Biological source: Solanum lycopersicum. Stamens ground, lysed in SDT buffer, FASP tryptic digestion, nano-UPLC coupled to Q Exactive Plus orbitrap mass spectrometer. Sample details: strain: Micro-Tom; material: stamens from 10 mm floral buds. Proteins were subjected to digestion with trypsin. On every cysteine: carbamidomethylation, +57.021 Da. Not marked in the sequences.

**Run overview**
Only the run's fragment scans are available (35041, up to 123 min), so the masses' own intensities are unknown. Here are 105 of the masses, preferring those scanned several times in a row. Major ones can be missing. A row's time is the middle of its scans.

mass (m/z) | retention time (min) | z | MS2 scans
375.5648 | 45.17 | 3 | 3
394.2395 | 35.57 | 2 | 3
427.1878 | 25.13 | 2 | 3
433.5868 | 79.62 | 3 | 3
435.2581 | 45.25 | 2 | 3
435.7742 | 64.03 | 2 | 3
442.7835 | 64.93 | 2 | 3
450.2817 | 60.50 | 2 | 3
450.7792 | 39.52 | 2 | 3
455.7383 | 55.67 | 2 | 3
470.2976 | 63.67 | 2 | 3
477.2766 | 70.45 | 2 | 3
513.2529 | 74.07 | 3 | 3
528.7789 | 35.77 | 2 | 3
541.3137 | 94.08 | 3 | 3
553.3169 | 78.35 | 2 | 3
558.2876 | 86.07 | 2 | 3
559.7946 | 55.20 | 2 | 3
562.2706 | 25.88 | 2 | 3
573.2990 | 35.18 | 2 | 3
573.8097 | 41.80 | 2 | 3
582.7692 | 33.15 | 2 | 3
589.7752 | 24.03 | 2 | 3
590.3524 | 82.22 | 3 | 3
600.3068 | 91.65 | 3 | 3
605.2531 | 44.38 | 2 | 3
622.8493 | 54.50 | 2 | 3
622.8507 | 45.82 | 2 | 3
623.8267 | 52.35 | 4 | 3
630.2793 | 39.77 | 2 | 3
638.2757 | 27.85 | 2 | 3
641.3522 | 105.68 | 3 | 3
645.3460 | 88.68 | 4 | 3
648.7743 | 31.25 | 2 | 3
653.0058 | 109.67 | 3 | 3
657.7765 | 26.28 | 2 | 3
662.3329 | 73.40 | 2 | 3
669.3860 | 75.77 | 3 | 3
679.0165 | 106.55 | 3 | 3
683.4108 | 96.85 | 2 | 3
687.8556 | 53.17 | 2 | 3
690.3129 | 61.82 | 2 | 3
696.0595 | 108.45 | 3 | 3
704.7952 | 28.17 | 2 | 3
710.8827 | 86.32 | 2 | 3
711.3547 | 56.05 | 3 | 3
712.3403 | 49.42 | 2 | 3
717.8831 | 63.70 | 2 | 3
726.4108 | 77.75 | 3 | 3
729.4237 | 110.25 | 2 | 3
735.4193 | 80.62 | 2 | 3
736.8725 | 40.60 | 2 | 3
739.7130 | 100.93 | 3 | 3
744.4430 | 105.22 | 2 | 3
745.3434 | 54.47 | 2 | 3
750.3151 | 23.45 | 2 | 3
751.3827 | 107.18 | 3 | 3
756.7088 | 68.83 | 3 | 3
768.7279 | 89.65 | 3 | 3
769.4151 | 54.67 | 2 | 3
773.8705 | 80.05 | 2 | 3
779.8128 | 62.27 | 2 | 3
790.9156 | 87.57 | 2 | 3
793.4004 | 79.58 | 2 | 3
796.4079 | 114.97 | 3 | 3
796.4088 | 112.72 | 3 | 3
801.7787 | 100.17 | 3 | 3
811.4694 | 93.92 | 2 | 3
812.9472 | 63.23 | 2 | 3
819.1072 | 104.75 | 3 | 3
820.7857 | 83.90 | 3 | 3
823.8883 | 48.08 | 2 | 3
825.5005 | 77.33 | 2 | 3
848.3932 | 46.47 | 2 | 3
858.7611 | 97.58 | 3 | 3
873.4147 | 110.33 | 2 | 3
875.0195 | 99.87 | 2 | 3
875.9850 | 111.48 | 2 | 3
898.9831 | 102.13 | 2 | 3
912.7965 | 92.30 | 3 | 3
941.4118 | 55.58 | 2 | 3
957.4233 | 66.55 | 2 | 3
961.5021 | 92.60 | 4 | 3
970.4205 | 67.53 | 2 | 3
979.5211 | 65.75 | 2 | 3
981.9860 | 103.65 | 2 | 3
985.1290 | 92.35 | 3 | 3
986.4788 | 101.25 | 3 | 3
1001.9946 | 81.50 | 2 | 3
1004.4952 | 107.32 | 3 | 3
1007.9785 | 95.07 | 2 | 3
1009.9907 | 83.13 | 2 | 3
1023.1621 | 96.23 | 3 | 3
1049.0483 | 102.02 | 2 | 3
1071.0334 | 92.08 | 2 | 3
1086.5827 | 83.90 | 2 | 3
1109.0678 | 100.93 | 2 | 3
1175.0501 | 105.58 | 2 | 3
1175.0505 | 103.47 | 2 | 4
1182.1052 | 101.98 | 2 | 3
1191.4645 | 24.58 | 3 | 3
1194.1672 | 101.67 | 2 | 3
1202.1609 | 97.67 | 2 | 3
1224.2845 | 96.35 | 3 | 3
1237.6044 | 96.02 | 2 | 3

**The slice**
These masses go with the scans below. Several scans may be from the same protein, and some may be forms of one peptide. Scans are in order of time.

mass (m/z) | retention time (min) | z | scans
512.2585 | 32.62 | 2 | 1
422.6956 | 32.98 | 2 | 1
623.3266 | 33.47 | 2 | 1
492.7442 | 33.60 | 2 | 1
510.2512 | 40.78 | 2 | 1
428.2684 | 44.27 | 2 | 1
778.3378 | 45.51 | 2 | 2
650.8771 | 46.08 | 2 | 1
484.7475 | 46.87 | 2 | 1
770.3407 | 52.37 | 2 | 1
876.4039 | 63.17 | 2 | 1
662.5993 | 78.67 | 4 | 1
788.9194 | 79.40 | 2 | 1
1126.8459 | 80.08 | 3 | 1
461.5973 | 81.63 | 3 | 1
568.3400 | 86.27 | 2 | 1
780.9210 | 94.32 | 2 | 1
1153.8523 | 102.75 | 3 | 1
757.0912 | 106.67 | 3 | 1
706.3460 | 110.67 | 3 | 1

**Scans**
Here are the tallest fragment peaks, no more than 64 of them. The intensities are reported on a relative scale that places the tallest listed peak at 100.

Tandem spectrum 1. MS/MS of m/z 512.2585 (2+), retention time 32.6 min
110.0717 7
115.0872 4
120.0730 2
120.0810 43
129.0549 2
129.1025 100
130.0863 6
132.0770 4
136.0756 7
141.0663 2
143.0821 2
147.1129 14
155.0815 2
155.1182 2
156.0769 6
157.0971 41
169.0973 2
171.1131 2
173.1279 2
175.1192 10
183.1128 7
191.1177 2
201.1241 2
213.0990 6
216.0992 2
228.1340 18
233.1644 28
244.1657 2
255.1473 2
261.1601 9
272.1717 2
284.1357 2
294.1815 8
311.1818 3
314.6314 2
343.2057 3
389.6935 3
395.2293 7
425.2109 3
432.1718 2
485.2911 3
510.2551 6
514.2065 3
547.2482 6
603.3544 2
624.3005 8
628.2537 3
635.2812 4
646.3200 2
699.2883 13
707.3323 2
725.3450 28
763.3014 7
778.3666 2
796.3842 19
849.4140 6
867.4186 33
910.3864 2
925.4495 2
Plausible peptides:
1) GVAATNDTFK [99%]
Source protein: Alanine--tRNA ligase (A0A3Q7FN98)
What each peak is:
a(2) 129.1025
imm F 120.0810
b(2) 157.0971
y(8) 867.4186
y(6) 725.3450
y(7) 796.3842
b(3) 228.1340
y(1) 147.1129
y(2) 294.1815
y(5) 624.3005
y(3) 395.2293
y(4) 510.2551
y(1)-NH3 130.0863
y(8)-H2O 849.4140
AA-CO internal 115.0872
y(8)-H2O 2+ 425.2109
y(7)-H2O 2+ 389.6935
AA internal 143.0821
y(6)-H2O 707.3323
y(7)-H2O 778.3666
TNDT internal 432.1718
TN internal 216.0992
VA internal 171.1131

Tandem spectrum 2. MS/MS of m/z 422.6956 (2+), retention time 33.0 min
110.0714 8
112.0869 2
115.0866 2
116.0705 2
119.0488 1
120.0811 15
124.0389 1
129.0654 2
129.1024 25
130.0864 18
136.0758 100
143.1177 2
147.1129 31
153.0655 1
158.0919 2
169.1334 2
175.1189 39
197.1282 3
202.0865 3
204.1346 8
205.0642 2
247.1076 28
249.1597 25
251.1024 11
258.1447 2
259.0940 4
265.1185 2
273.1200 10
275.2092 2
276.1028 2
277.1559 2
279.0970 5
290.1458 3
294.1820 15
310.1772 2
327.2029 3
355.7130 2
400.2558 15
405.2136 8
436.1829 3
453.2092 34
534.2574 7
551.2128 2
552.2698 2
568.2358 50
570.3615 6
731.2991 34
Plausible peptides: no reliable match

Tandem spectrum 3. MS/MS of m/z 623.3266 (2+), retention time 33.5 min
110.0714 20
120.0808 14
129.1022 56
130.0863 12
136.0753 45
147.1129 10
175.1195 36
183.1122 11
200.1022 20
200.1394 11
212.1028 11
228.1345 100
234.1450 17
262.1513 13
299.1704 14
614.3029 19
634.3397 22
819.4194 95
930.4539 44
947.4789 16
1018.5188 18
Plausible peptides:
1) GGLAQGQATDISK [99%]
Source protein: Alanine--tRNA ligase (A0A3Q7FN98)
What each peak is:
b(3) 228.1345
y(8) 819.4194
y(1)-H2O 129.1022
y(9)-NH3 930.4539
y(6) 634.3397
AQ internal 200.1022
y(10) 1018.5188
y(2) 234.1450
y(9) 947.4789
b(4) 299.1704
y(1)-NH3 130.0863
a(3) 200.1394
y(1) 147.1129

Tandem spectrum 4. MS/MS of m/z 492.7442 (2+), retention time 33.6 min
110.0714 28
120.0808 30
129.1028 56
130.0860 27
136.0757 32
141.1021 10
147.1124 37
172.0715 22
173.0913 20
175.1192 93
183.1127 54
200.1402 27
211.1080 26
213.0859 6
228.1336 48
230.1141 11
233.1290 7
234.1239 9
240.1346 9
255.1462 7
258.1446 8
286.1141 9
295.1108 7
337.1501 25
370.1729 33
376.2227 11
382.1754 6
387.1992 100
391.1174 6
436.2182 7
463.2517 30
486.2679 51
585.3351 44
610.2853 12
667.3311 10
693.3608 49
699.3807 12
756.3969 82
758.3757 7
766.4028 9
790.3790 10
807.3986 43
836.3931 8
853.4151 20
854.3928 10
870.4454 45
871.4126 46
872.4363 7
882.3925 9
Plausible peptides:
1) INFM[+15.9949]STQK [99%]
Source protein: NADH dehydrogenase [ubiquinone] iron-sulfur protein 4, mitochondrial (LOC101264166, A0A3Q7FZ28)
What each peak is:
y(1)-H2O 129.1028
y(6)-CH4SO 693.3608
b(2) 228.1336
y(7)-CH4SO 807.3986
y(1) 147.1124
y(6)-H2O 2+ 370.1729
y(4) 463.2517
imm F 120.0808
y(1)-NH3 130.0860
a(2) 200.1402
b(2)-NH3 211.1080
y(5) 610.2853
y(3) 376.2227
y(2)-NH3 258.1446

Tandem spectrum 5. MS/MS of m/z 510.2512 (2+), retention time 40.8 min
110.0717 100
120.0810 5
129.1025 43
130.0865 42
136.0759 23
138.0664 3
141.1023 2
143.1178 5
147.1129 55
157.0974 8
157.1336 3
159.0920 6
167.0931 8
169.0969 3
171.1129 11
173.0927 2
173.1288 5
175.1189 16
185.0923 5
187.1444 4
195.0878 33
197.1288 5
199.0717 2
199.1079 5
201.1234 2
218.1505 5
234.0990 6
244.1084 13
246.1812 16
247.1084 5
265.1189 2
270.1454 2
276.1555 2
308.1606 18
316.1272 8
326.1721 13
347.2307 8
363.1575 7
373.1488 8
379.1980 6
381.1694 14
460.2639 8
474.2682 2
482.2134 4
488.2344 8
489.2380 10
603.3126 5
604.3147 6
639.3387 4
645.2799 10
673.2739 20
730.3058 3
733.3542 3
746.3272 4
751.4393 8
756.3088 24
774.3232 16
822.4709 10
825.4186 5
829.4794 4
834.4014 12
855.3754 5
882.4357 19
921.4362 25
Plausible peptides:
1) HGWEYTVK [99%]
Source protein: NADH dehydrogenase [ubiquinone] iron-sulfur protein 4, mitochondrial (LOC101264166, A0A3Q7FZ28)
What each peak is:
imm H 110.0717
y(1) 147.1129
y(1)-H2O 129.1025
y(1)-NH3 130.0865
b(2) 195.0878
b(6)-H2O 756.3088
imm Y 136.0759
b(5) 673.2739
y(7) 882.4357
b(6) 774.3232
y(2) 246.1812
b(3) 381.1694
GW internal 244.1084
a(5) 645.2799
GWE internal 373.1488
y(3) 347.2307
WE internal 316.1272
a(2) 167.0931
b(3)-H2O 363.1575
imm W 159.0920
YT-H2O internal 247.1084
TV-CO internal 173.1288
y(6) 825.4186
b(7)-H2O 855.3754
a(6) 746.3272
y(5) 639.3387
TV internal 201.1234
YT internal 265.1189

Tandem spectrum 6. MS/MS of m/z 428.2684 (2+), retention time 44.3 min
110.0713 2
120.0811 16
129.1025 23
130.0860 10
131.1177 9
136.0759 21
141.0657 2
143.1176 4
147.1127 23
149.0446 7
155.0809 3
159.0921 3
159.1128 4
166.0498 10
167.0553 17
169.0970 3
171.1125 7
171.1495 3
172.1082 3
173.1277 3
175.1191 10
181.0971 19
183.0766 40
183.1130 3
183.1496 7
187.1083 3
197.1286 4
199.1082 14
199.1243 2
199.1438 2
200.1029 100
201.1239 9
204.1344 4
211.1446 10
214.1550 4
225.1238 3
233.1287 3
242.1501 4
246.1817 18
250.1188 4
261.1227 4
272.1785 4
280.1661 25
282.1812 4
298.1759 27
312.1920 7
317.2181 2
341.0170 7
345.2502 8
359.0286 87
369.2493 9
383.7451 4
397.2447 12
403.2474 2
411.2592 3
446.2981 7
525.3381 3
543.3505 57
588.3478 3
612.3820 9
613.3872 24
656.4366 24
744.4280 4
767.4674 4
Plausible peptides:
1) AQIPTVVK [99%]
Source protein: Alanine--tRNA ligase (A0A3Q7FN98)
What each peak is:
b(2) 200.1029
y(5) 543.3505
b(2)-NH3 183.0766
PTV internal 298.1759
PTV-H2O internal 280.1661
y(6) 656.4366
y(1)-H2O 129.1025
y(1) 147.1127
y(2) 246.1817
PTVV internal 397.2447
y(1)-NH3 130.0860
y(3) 345.2502
y(4) 446.2981
IPT internal 312.1920
y(7)-NH3 767.4674
y(5) 2+ 272.1785
y(7)-H2O 2+ 383.7451
a(2) 172.1082
y(5)-H2O 525.3381
IPTV internal 411.2592

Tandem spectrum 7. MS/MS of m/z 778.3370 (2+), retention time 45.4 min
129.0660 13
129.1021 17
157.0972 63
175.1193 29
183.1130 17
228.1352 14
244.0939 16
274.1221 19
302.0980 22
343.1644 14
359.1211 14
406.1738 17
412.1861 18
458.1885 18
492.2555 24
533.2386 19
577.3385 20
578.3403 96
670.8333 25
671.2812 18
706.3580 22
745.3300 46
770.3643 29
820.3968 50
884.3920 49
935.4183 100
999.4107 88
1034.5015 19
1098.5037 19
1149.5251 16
Plausible peptides:
1) VGADDVDNVDM[+15.9949]AYR [99%]
Source protein: Alanine--tRNA ligase (A0A3Q7FN98)
What each peak is:
y(8)-CH4SO 935.4183
y(8) 999.4107
b(2) 157.0972
y(7)-CH4SO 820.3968
y(7) 884.3920
y(6) 770.3643
y(1) 175.1193
y(4)-CH4SO 492.2555
ADD internal 302.0980
y(6)-CH4SO 706.3580
y(9) 1098.5037
y(5) 671.2812
b(5) 458.1885
a(2) 129.1021
y(10)-CH4SO 1149.5251
GAD internal 244.0939
b(4) 343.1644
GADD internal 359.1211
b(3) 228.1352

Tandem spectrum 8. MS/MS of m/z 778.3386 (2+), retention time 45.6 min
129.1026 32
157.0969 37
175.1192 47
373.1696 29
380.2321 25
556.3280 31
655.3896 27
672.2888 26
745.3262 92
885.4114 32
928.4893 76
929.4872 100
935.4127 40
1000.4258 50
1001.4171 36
Plausible peptides:
1) VGADDVDNVDM[+15.9949]AYR [90%]
Source protein: Alanine--tRNA ligase (A0A3Q7FN98)
What each peak is:
b(10) 1000.4258
y(1) 175.1192
b(2) 157.0969
b(9) 885.4114
a(2) 129.1026
b(7) 672.2888

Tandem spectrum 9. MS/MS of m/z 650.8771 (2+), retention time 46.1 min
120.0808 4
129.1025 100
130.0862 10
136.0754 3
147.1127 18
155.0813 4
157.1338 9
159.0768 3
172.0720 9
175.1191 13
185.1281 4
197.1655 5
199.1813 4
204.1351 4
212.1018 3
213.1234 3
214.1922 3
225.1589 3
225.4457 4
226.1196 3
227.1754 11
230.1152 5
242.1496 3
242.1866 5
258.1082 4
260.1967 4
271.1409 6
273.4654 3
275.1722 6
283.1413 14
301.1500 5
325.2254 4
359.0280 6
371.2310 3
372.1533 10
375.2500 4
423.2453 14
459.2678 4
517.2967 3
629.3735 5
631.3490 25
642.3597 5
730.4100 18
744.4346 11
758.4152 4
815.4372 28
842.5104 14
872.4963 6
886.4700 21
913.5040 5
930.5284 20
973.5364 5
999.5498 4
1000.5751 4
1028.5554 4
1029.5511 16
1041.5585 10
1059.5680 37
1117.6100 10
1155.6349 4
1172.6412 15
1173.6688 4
Plausible peptides:
1) KIESIVNEQIK [99%]
Source protein: Alanine--tRNA ligase (A0A3Q7FN98)
What each peak is:
y(1)-H2O 129.1025
y(9) 1059.5680
y(5) 631.3490
y(8) 930.5284
y(1) 147.1127
y(6) 730.4100
y(10) 1172.6412
NEQ internal 372.1533
y(1)-NH3 130.0862
b(9) 1041.5585
precursor-NH3 2+ 642.3597
b(2) 242.1866
b(8) 913.5040
y(2) 260.1967
y(10)-NH3 1155.6349
y(4) 517.2967
b(2)-NH3 225.1589
b(3) 371.2310
a(2) 214.1922

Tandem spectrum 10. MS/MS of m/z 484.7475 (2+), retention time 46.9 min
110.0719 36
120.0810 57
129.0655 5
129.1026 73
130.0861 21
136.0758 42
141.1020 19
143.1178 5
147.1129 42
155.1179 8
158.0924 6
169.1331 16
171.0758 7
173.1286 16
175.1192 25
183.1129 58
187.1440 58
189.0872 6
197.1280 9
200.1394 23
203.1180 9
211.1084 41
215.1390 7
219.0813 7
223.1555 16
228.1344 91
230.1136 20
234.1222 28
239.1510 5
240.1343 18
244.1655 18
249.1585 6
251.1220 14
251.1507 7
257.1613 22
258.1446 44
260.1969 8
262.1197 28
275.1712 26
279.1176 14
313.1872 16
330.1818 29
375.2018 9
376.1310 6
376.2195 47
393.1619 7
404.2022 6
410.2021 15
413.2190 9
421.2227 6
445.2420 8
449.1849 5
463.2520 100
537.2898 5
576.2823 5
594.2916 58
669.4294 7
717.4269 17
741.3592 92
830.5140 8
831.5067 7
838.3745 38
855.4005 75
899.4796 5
Relative to scan 4, this peptide measures about 15.99 Da lighter. Recurring here: scan 4's b(2), y(1), y(3) and y(4). Moved by the same mass: scan 4's y(5) to 594.2916.
Plausible peptides:
1) INFMSTQK [99%]
Source protein: NADH dehydrogenase [ubiquinone] iron-sulfur protein 4, mitochondrial (LOC101264166, A0A3Q7FZ28)
What each peak is:
y(4) 463.2520
y(6) 741.3592
b(2) 228.1344
y(7) 855.4005
y(1)-H2O 129.1026
y(5) 594.2916
imm F 120.0810
y(3) 376.2195
y(2)-NH3 258.1446
y(1) 147.1129
b(2)-NH3 211.1084
y(7)-NH3 838.3745
NF internal 262.1197
NF-CO internal 234.1222
y(2) 275.1712
a(2) 200.1394
y(2)-H2O 257.1613
y(1)-NH3 130.0861
TQ internal 230.1136
FM-CO internal 251.1220
FM internal 279.1176
b(3) 375.2018
y(4)-H2O 445.2420
NFM internal 393.1619
ST-H2O internal 171.0758
MS internal 219.0813
ST internal 189.0872
y(5)-H2O 576.2823

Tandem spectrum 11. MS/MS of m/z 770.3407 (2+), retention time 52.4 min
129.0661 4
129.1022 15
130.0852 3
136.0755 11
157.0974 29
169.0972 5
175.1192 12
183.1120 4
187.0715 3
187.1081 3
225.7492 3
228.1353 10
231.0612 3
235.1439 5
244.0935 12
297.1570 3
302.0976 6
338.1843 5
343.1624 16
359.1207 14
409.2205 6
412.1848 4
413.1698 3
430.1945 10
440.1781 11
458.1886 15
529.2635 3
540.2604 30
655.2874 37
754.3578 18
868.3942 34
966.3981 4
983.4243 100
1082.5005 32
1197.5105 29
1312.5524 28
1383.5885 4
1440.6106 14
Relative to scan 7, the neutral mass is about 15.99 Da lighter. The peaks in common include scan 7's b(2), b(3), b(4), b(5) and y(1). Moved by the same mass: scan 7's y(5) to 655.2874, y(6) to 754.3578, y(7) to 868.3942, y(8) to 983.4243, y(9) to 1082.5005.
Plausible peptides:
1) VGADDVDNVDMAYR [99%]
Source protein: Alanine--tRNA ligase (A0A3Q7FN98)
What each peak is:
y(8) 983.4243
y(5) 655.2874
y(7) 868.3942
y(9) 1082.5005
y(4) 540.2604
b(2) 157.0974
y(11) 1312.5524
y(6) 754.3578
b(4) 343.1624
b(5) 458.1886
a(2) 129.1022
GADD internal 359.1207
y(13) 1440.6106
y(1) 175.1192
GAD internal 244.0935
b(5)-H2O 440.1781
imm Y 136.0755
a(5) 430.1945
b(3) 228.1353
ADD internal 302.0976
y(3) 409.2205
y(2) 338.1843
y(12) 1383.5885
y(8)-NH3 966.3981
GA internal 129.0661
DD internal 231.0612
AD internal 187.0715

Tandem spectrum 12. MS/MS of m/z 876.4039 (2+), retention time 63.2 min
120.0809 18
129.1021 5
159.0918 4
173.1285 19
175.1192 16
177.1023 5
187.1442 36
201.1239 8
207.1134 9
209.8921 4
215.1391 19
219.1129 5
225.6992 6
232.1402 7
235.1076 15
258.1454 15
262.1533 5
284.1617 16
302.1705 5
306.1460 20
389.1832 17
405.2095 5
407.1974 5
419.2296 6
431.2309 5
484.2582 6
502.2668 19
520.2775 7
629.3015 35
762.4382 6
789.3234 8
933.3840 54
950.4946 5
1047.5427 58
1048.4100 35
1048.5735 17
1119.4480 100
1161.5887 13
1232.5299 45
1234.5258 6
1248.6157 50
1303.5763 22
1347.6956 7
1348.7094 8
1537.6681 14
Plausible peptides:
1) TLSFAIADGSCPGNEGR [99%]
Source protein: Alanine--tRNA ligase (A0A3Q7FN98)
What each peak is:
y(11) 1119.4480
y(9) 933.3840
y(12) 1232.5299
a(2) 187.1442
y(6) 629.3015
y(10) 1048.4100
y(13) 1303.5763
SFA internal 306.1460
b(5)-H2O 502.2668
LS-CO internal 173.1285
b(2) 215.1391
imm F 120.0809
b(3)-H2O 284.1617
y(1) 175.1192
SF internal 235.1076
y(15) 1537.6681
SF-CO internal 207.1134
LS internal 201.1239
y(7) 789.3234
y(2) 232.1402
b(5) 520.2775
LSFA internal 419.2296
b(3) 302.1705
b(4)-H2O 431.2309
FA internal 219.1129

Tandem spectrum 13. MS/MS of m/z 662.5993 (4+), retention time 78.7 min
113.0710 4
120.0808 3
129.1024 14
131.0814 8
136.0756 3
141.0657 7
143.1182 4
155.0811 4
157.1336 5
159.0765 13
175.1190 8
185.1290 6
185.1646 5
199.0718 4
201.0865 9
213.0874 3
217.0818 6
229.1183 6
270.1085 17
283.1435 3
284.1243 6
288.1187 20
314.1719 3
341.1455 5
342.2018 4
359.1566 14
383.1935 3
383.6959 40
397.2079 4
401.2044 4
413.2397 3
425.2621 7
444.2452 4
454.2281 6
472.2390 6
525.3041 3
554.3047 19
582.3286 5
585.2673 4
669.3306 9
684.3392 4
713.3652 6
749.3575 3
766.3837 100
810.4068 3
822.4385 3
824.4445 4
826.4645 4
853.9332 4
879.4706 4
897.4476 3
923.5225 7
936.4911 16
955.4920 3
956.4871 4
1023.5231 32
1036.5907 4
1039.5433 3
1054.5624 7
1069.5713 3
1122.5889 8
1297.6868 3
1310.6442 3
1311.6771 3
Plausible peptides:
1) ASEALVEIKPGEIGMVSGIPDEHLR [99%]
Source protein: NADH dehydrogenase [ubiquinone] iron-sulfur protein 4, mitochondrial (LOC101264166, A0A3Q7FZ28)
What each peak is:
y(6) 766.3837
y(6) 2+ 383.6959
y(9) 1023.5231
b(3) 288.1187
y(4) 554.3047
b(3)-H2O 270.1085
y(8) 936.4911
b(4) 359.1566
b(2) 159.0765
EA internal 201.0865
y(5) 669.3306
y(1) 175.1190
a(2) 131.0814
y(10) 1122.5889
b(9)-H2O 923.5225
b(2)-H2O 141.0657
y(3) 425.2621
PGE internal 284.1243
SE internal 217.0818
VE internal 229.1183
AL internal 185.1290
b(5)-H2O 454.2281
b(5) 472.2390
AL-CO internal 157.1336
b(4)-H2O 341.1455
PGEI internal 397.2079
LVE internal 342.2018
a(5) 444.2452
SE-H2O internal 199.0718
PG internal 155.0811
PGEIGM internal 585.2673
y(7) 879.4706
y(16) 2+ 853.9332
SEAL internal 401.2044
GIPD internal 383.1935
y(6)-NH3 749.3575
PD internal 213.0874
EAL internal 314.1719
y(12) 1310.6442
EALV internal 413.2397

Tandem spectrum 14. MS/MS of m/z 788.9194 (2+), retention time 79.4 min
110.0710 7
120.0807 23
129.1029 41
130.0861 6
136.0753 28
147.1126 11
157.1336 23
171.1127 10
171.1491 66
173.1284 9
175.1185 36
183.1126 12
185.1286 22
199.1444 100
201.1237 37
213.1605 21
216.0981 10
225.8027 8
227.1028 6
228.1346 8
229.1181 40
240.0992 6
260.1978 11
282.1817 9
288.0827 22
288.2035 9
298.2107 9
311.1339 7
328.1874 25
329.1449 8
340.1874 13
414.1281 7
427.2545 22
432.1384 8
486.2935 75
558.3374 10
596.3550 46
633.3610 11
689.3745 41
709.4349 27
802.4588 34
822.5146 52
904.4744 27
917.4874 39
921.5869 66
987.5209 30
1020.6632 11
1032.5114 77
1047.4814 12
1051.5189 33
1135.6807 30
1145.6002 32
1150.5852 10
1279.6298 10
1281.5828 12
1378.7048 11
Plausible peptides:
1) VVVEVM[+15.9949]GDVFPELK [99%]
Source protein: Alanine--tRNA ligase (A0A3Q7FN98)
What each peak is:
b(2) 199.1444
y(4) 486.2935
a(2) 171.1491
y(1)-H2O 129.1029
y(9) 1051.5189
y(9)-CH4SO 987.5209
y(8) 904.4744
VVE internal 328.1874
imm F 120.0807
b(4) 427.2545
PEL internal 340.1874
y(5) 633.3610
y(2) 260.1978
y(1) 147.1126
y(12) 1378.7048
y(10) 1150.5852
y(11) 1279.6298
b(3) 298.2107
y(1)-NH3 130.0861

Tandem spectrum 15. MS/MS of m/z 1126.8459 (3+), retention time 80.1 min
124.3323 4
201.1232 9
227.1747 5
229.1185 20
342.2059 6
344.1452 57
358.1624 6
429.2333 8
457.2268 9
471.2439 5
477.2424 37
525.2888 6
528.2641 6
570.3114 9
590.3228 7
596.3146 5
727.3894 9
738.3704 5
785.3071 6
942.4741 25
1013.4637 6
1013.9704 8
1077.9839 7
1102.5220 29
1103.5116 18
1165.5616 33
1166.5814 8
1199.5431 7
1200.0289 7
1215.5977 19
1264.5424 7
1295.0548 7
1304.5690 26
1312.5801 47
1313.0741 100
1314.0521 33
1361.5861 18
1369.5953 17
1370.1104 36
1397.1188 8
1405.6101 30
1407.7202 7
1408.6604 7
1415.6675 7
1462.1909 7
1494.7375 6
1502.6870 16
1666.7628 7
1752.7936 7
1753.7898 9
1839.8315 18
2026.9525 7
Plausible peptides:
1) VEDLLANPENEEWSSYSAELCGGTHISNTR [99%]
Source protein: Alanine--tRNA ligase (A0A3Q7FN98)
What each peak is:
y(23) 2+ isotope 1313.0741
b(3) 344.1452
y(23) 2+ 1312.5801
y(4) 477.2424
y(10) 1102.5220
y(9) 942.4741
b(2) 229.1185
y(11) 1215.5977
y(17) 1839.8315
y(24) 2+ 1369.5953
y(14) 1502.6870
y(16) isotope 1753.7898
y(6) 727.3894
a(2) 201.1232
b(5) 570.3114
b(4) 457.2268
y(18) 2+ isotope 1013.9704
a(4) 429.2333
y(16) 1752.7936
y(5) 590.3228
y(21) 2+ 1199.5431
y(13) 1415.6675
y(19) 2+ 1077.9839
PENEEW internal 785.3071
EDL internal 358.1624
y(18) 2+ 1013.4637
b(7)-NH3 738.3704
EDLL internal 471.2439
LL internal 227.1747

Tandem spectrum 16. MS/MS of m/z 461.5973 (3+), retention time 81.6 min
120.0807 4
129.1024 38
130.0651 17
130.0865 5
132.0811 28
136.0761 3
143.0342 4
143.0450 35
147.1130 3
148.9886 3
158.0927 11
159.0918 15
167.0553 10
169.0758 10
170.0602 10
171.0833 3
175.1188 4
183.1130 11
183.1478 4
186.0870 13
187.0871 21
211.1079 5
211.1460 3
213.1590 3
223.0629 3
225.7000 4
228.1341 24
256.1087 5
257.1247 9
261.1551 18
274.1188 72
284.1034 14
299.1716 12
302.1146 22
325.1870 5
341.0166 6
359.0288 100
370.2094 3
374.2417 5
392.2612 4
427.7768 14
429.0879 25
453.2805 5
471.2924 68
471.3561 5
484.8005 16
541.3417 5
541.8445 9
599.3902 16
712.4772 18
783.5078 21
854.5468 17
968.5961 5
Plausible peptides:
1) DWLNAALKPLGGK [99%]
Source protein: Alanine--tRNA ligase (A0A3Q7FN98)
What each peak is:
a(2) 274.1188
y(5) 471.2924
y(1)-H2O 129.1024
LN internal 228.1341
b(2) 302.1146
y(8) 783.5078
y(7) 712.4772
y(3) 261.1551
y(9) 854.5468
y(6) 599.3902
y(10) 2+ 484.8005
imm W 159.0918
y(9) 2+ 427.7768
b(2)-H2O 284.1034
NA internal 186.0870
LNA internal 299.1716
NA-CO internal 158.0927
NAA internal 257.1247
y(11) 2+ 541.3417
PLGG internal 325.1870
y(10) 968.5961
y(4) 374.2417
y(1)-NH3 130.0865
y(8) 2+ 392.2612
PL-CO internal 183.1478
LNAA internal 370.2094
PL internal 211.1460
y(1) 147.1130

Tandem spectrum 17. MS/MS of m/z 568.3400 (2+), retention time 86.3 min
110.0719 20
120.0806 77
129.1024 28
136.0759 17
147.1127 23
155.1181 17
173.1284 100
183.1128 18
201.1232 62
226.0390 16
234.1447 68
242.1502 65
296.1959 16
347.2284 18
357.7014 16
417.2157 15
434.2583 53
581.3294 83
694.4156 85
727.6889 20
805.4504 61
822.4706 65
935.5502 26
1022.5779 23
Plausible peptides:
1) LSLSGLSFAIK [95%]
Source protein: Amidase domain-containing protein (LOC101244043, A0A3Q7JAD5)
What each peak is:
a(2) 173.1284
imm F 120.0806
y(8) 822.4706
b(2) 201.1232
b(8) 805.4504
y(1)-H2O 129.1024
y(9) 935.5502
y(1) 147.1127
y(10) 1022.5779
b(2)-H2O 183.1128
b(3)-H2O 296.1959
Apparently also in the isolation window: LSIQLFSLSK (2+, m/z 568.34): y(2) 234.1447, y(3) 347.2284, y(4) 434.2583, y(5) 581.3294, y(6) 694.4156

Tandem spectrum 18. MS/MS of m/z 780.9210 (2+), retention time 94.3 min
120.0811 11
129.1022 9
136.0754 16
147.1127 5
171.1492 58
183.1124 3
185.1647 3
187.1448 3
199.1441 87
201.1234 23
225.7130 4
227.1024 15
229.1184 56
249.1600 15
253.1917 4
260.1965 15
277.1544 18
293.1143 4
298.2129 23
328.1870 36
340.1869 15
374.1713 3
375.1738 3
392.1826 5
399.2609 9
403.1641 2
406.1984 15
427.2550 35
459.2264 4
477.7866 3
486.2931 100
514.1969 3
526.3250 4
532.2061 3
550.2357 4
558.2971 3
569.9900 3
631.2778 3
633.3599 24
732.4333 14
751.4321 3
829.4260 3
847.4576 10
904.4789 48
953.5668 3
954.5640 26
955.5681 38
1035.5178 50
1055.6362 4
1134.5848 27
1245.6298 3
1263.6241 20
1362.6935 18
Relative to scan 14, this peptide measures about 16.00 Da lighter. The peaks in common include that scan's b(2), b(3), b(4), y(1), y(2), y(4), y(5) and y(8). Shifted by that mass: that scan's y(9) to 1035.5178, y(10) to 1134.5848, y(11) to 1263.6241, y(12) to 1362.6935.
Plausible peptides:
1) VVVEVMGDVFPELK [99%]
Source protein: Alanine--tRNA ligase (A0A3Q7FN98)
What each peak is:
y(4) 486.2931
b(2) 199.1441
a(2) 171.1492
VE internal 229.1184
y(9) 1035.5178
y(8) 904.4789
VVE internal 328.1870
b(4) 427.2550
y(10) 1134.5848
y(5) 633.3599
b(3) 298.2129
VE-CO internal 201.1234
y(11) 1263.6241
y(12) 1362.6935
y(2) 260.1965
PE internal 227.1024
PEL internal 340.1869
y(6) 732.4333
imm F 120.0811
y(7) 847.4576
a(4) 399.2609
y(1)-H2O 129.1022
y(1) 147.1127
VEVM internal 459.2264
b(5) 526.3250
FPE internal 374.1713
y(11)-H2O 1245.6298
VMGD internal 403.1641

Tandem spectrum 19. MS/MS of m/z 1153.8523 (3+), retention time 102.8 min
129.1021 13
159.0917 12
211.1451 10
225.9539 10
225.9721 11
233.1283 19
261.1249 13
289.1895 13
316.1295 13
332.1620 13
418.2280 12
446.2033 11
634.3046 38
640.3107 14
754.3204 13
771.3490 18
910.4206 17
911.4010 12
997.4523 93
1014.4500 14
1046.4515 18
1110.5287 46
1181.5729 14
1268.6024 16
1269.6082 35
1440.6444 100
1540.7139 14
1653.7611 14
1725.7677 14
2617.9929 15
Plausible peptides:
1) WENPLMGWTSTGDPYANVGDSALSFESEEAAK [90%]
Source protein: NADH dehydrogenase [ubiquinone] iron-sulfur protein 4, mitochondrial (LOC101264166, A0A3Q7FZ28)
What each peak is:
y(14) 1440.6444
y(9) 997.4523
y(10) 1110.5287
y(6) 634.3046
PY-CO internal 233.1283
b(6) 771.3490
y(8) 910.4206
y(12) 1268.6024
b(5) 640.3107
y(16) 1653.7611
b(8) 1014.4500
y(11) 1181.5729
b(2) 316.1295
y(1)-H2O 129.1021
y(3) 289.1895
PY internal 261.1249
b(6)-NH3 754.3204
PYA internal 332.1620
imm W 159.0917
y(4) 418.2280
PYAN internal 446.2033
PL internal 211.1451

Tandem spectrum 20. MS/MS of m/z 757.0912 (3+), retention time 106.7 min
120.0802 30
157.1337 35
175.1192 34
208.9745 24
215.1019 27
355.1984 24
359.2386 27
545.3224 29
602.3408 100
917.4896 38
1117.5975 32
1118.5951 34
Plausible peptides:
1) AISTVGVLPVSQSLDSIGWLAR [90%]
Source protein: Amidase domain-containing protein (LOC101244043, A0A3Q7JAD5)
What each peak is:
y(5) 602.3408
y(8) 917.4896
a(2) 157.1337
y(10) isotope 1118.5951
y(1) 175.1192
y(10) 1117.5975
y(4) 545.3224
y(3) 359.2386
b(4)-H2O 355.1984

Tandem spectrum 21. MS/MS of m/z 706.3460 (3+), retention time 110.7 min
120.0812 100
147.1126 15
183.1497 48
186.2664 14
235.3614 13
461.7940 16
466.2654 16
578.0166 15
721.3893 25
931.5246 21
Plausible peptides:
1) MSNYDTDVFLPIFDAIQK [60%]
2) none of these [40%]
Source protein: Alanine--tRNA ligase (A0A3Q7FN98), if the peptide is right
What each peak is:
imm F 120.0812
y(6) 721.3893
y(8) 931.5246
y(8) 2+ 466.2654
y(1) 147.1126

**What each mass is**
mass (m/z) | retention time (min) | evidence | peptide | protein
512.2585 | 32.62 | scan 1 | GVAATNDTFK | Alanine--tRNA ligase (A0A3Q7FN98)
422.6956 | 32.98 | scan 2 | unlabelled | -
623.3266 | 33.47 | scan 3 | GGLAQGQATDISK | Alanine--tRNA ligase (A0A3Q7FN98)
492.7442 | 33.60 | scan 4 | INFM[+15.9949]STQK | NADH dehydrogenase [ubiquinone] iron-sulfur protein 4, mitochondrial (A0A3Q7FZ28)
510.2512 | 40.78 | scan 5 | HGWEYTVK | NADH dehydrogenase [ubiquinone] iron-sulfur protein 4, mitochondrial (A0A3Q7FZ28)
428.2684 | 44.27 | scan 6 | AQIPTVVK | Alanine--tRNA ligase (A0A3Q7FN98)
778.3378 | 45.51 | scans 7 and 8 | VGADDVDNVDM[+15.9949]AYR | Alanine--tRNA ligase (A0A3Q7FN98)
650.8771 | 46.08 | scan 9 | KIESIVNEQIK | Alanine--tRNA ligase (A0A3Q7FN98)
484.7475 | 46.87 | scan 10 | INFMSTQK | NADH dehydrogenase [ubiquinone] iron-sulfur protein 4, mitochondrial (A0A3Q7FZ28)
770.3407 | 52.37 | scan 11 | VGADDVDNVDMAYR | Alanine--tRNA ligase (A0A3Q7FN98)
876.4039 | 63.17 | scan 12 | TLSFAIADGSCPGNEGR | Alanine--tRNA ligase (A0A3Q7FN98)
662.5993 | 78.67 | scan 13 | ASEALVEIKPGEIGMVSGIPDEHLR | NADH dehydrogenase [ubiquinone] iron-sulfur protein 4, mitochondrial (A0A3Q7FZ28)
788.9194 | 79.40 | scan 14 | VVVEVM[+15.9949]GDVFPELK | Alanine--tRNA ligase (A0A3Q7FN98)
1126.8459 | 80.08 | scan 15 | VEDLLANPENEEWSSYSAELCGGTHISNTR | Alanine--tRNA ligase (A0A3Q7FN98)
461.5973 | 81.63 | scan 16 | DWLNAALKPLGGK | Alanine--tRNA ligase (A0A3Q7FN98)
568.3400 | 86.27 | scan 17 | LSLSGLSFAIK | Amidase domain-containing protein (A0A3Q7JAD5)
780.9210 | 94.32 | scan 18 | VVVEVMGDVFPELK | Alanine--tRNA ligase (A0A3Q7FN98)
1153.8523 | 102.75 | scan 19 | WENPLMGWTSTGDPYANVGDSALSFESEEAAK | NADH dehydrogenase [ubiquinone] iron-sulfur protein 4, mitochondrial (A0A3Q7FZ28)
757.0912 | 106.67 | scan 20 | AISTVGVLPVSQSLDSIGWLAR | Amidase domain-containing protein (A0A3Q7JAD5)
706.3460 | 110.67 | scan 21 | MSNYDTDVFLPIFDAIQK (uncertain) | Alanine--tRNA ligase (A0A3Q7FN98), if the peptide is right

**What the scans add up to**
- Scans 1, 3, 6, 7, 8, 9, 11, 12, 14, 15, 16 and 18: 9 peptides of Alanine--tRNA ligase (A0A3Q7FN98). These scans cover residues 174-187, 195-211, 257-270, 362-371, 536-546, 588-617, 684-691, 799-811 and 817-829 of its 846 residues. Scan 21 may belong here too.
- Scans 4, 5, 10, 13 and 19: 4 peptides of NADH dehydrogenase [ubiquinone] iron-sulfur protein 4, mitochondrial (LOC101264166, A0A3Q7FZ28). These scans cover residues 29-53, 78-117 and 123-130 of its 156 residues.
- Scans 17 and 20: 2 peptides of Amidase domain-containing protein (LOC101244043, A0A3Q7JAD5). These scans cover residues 65-75 and 195-216 of its 598 residues.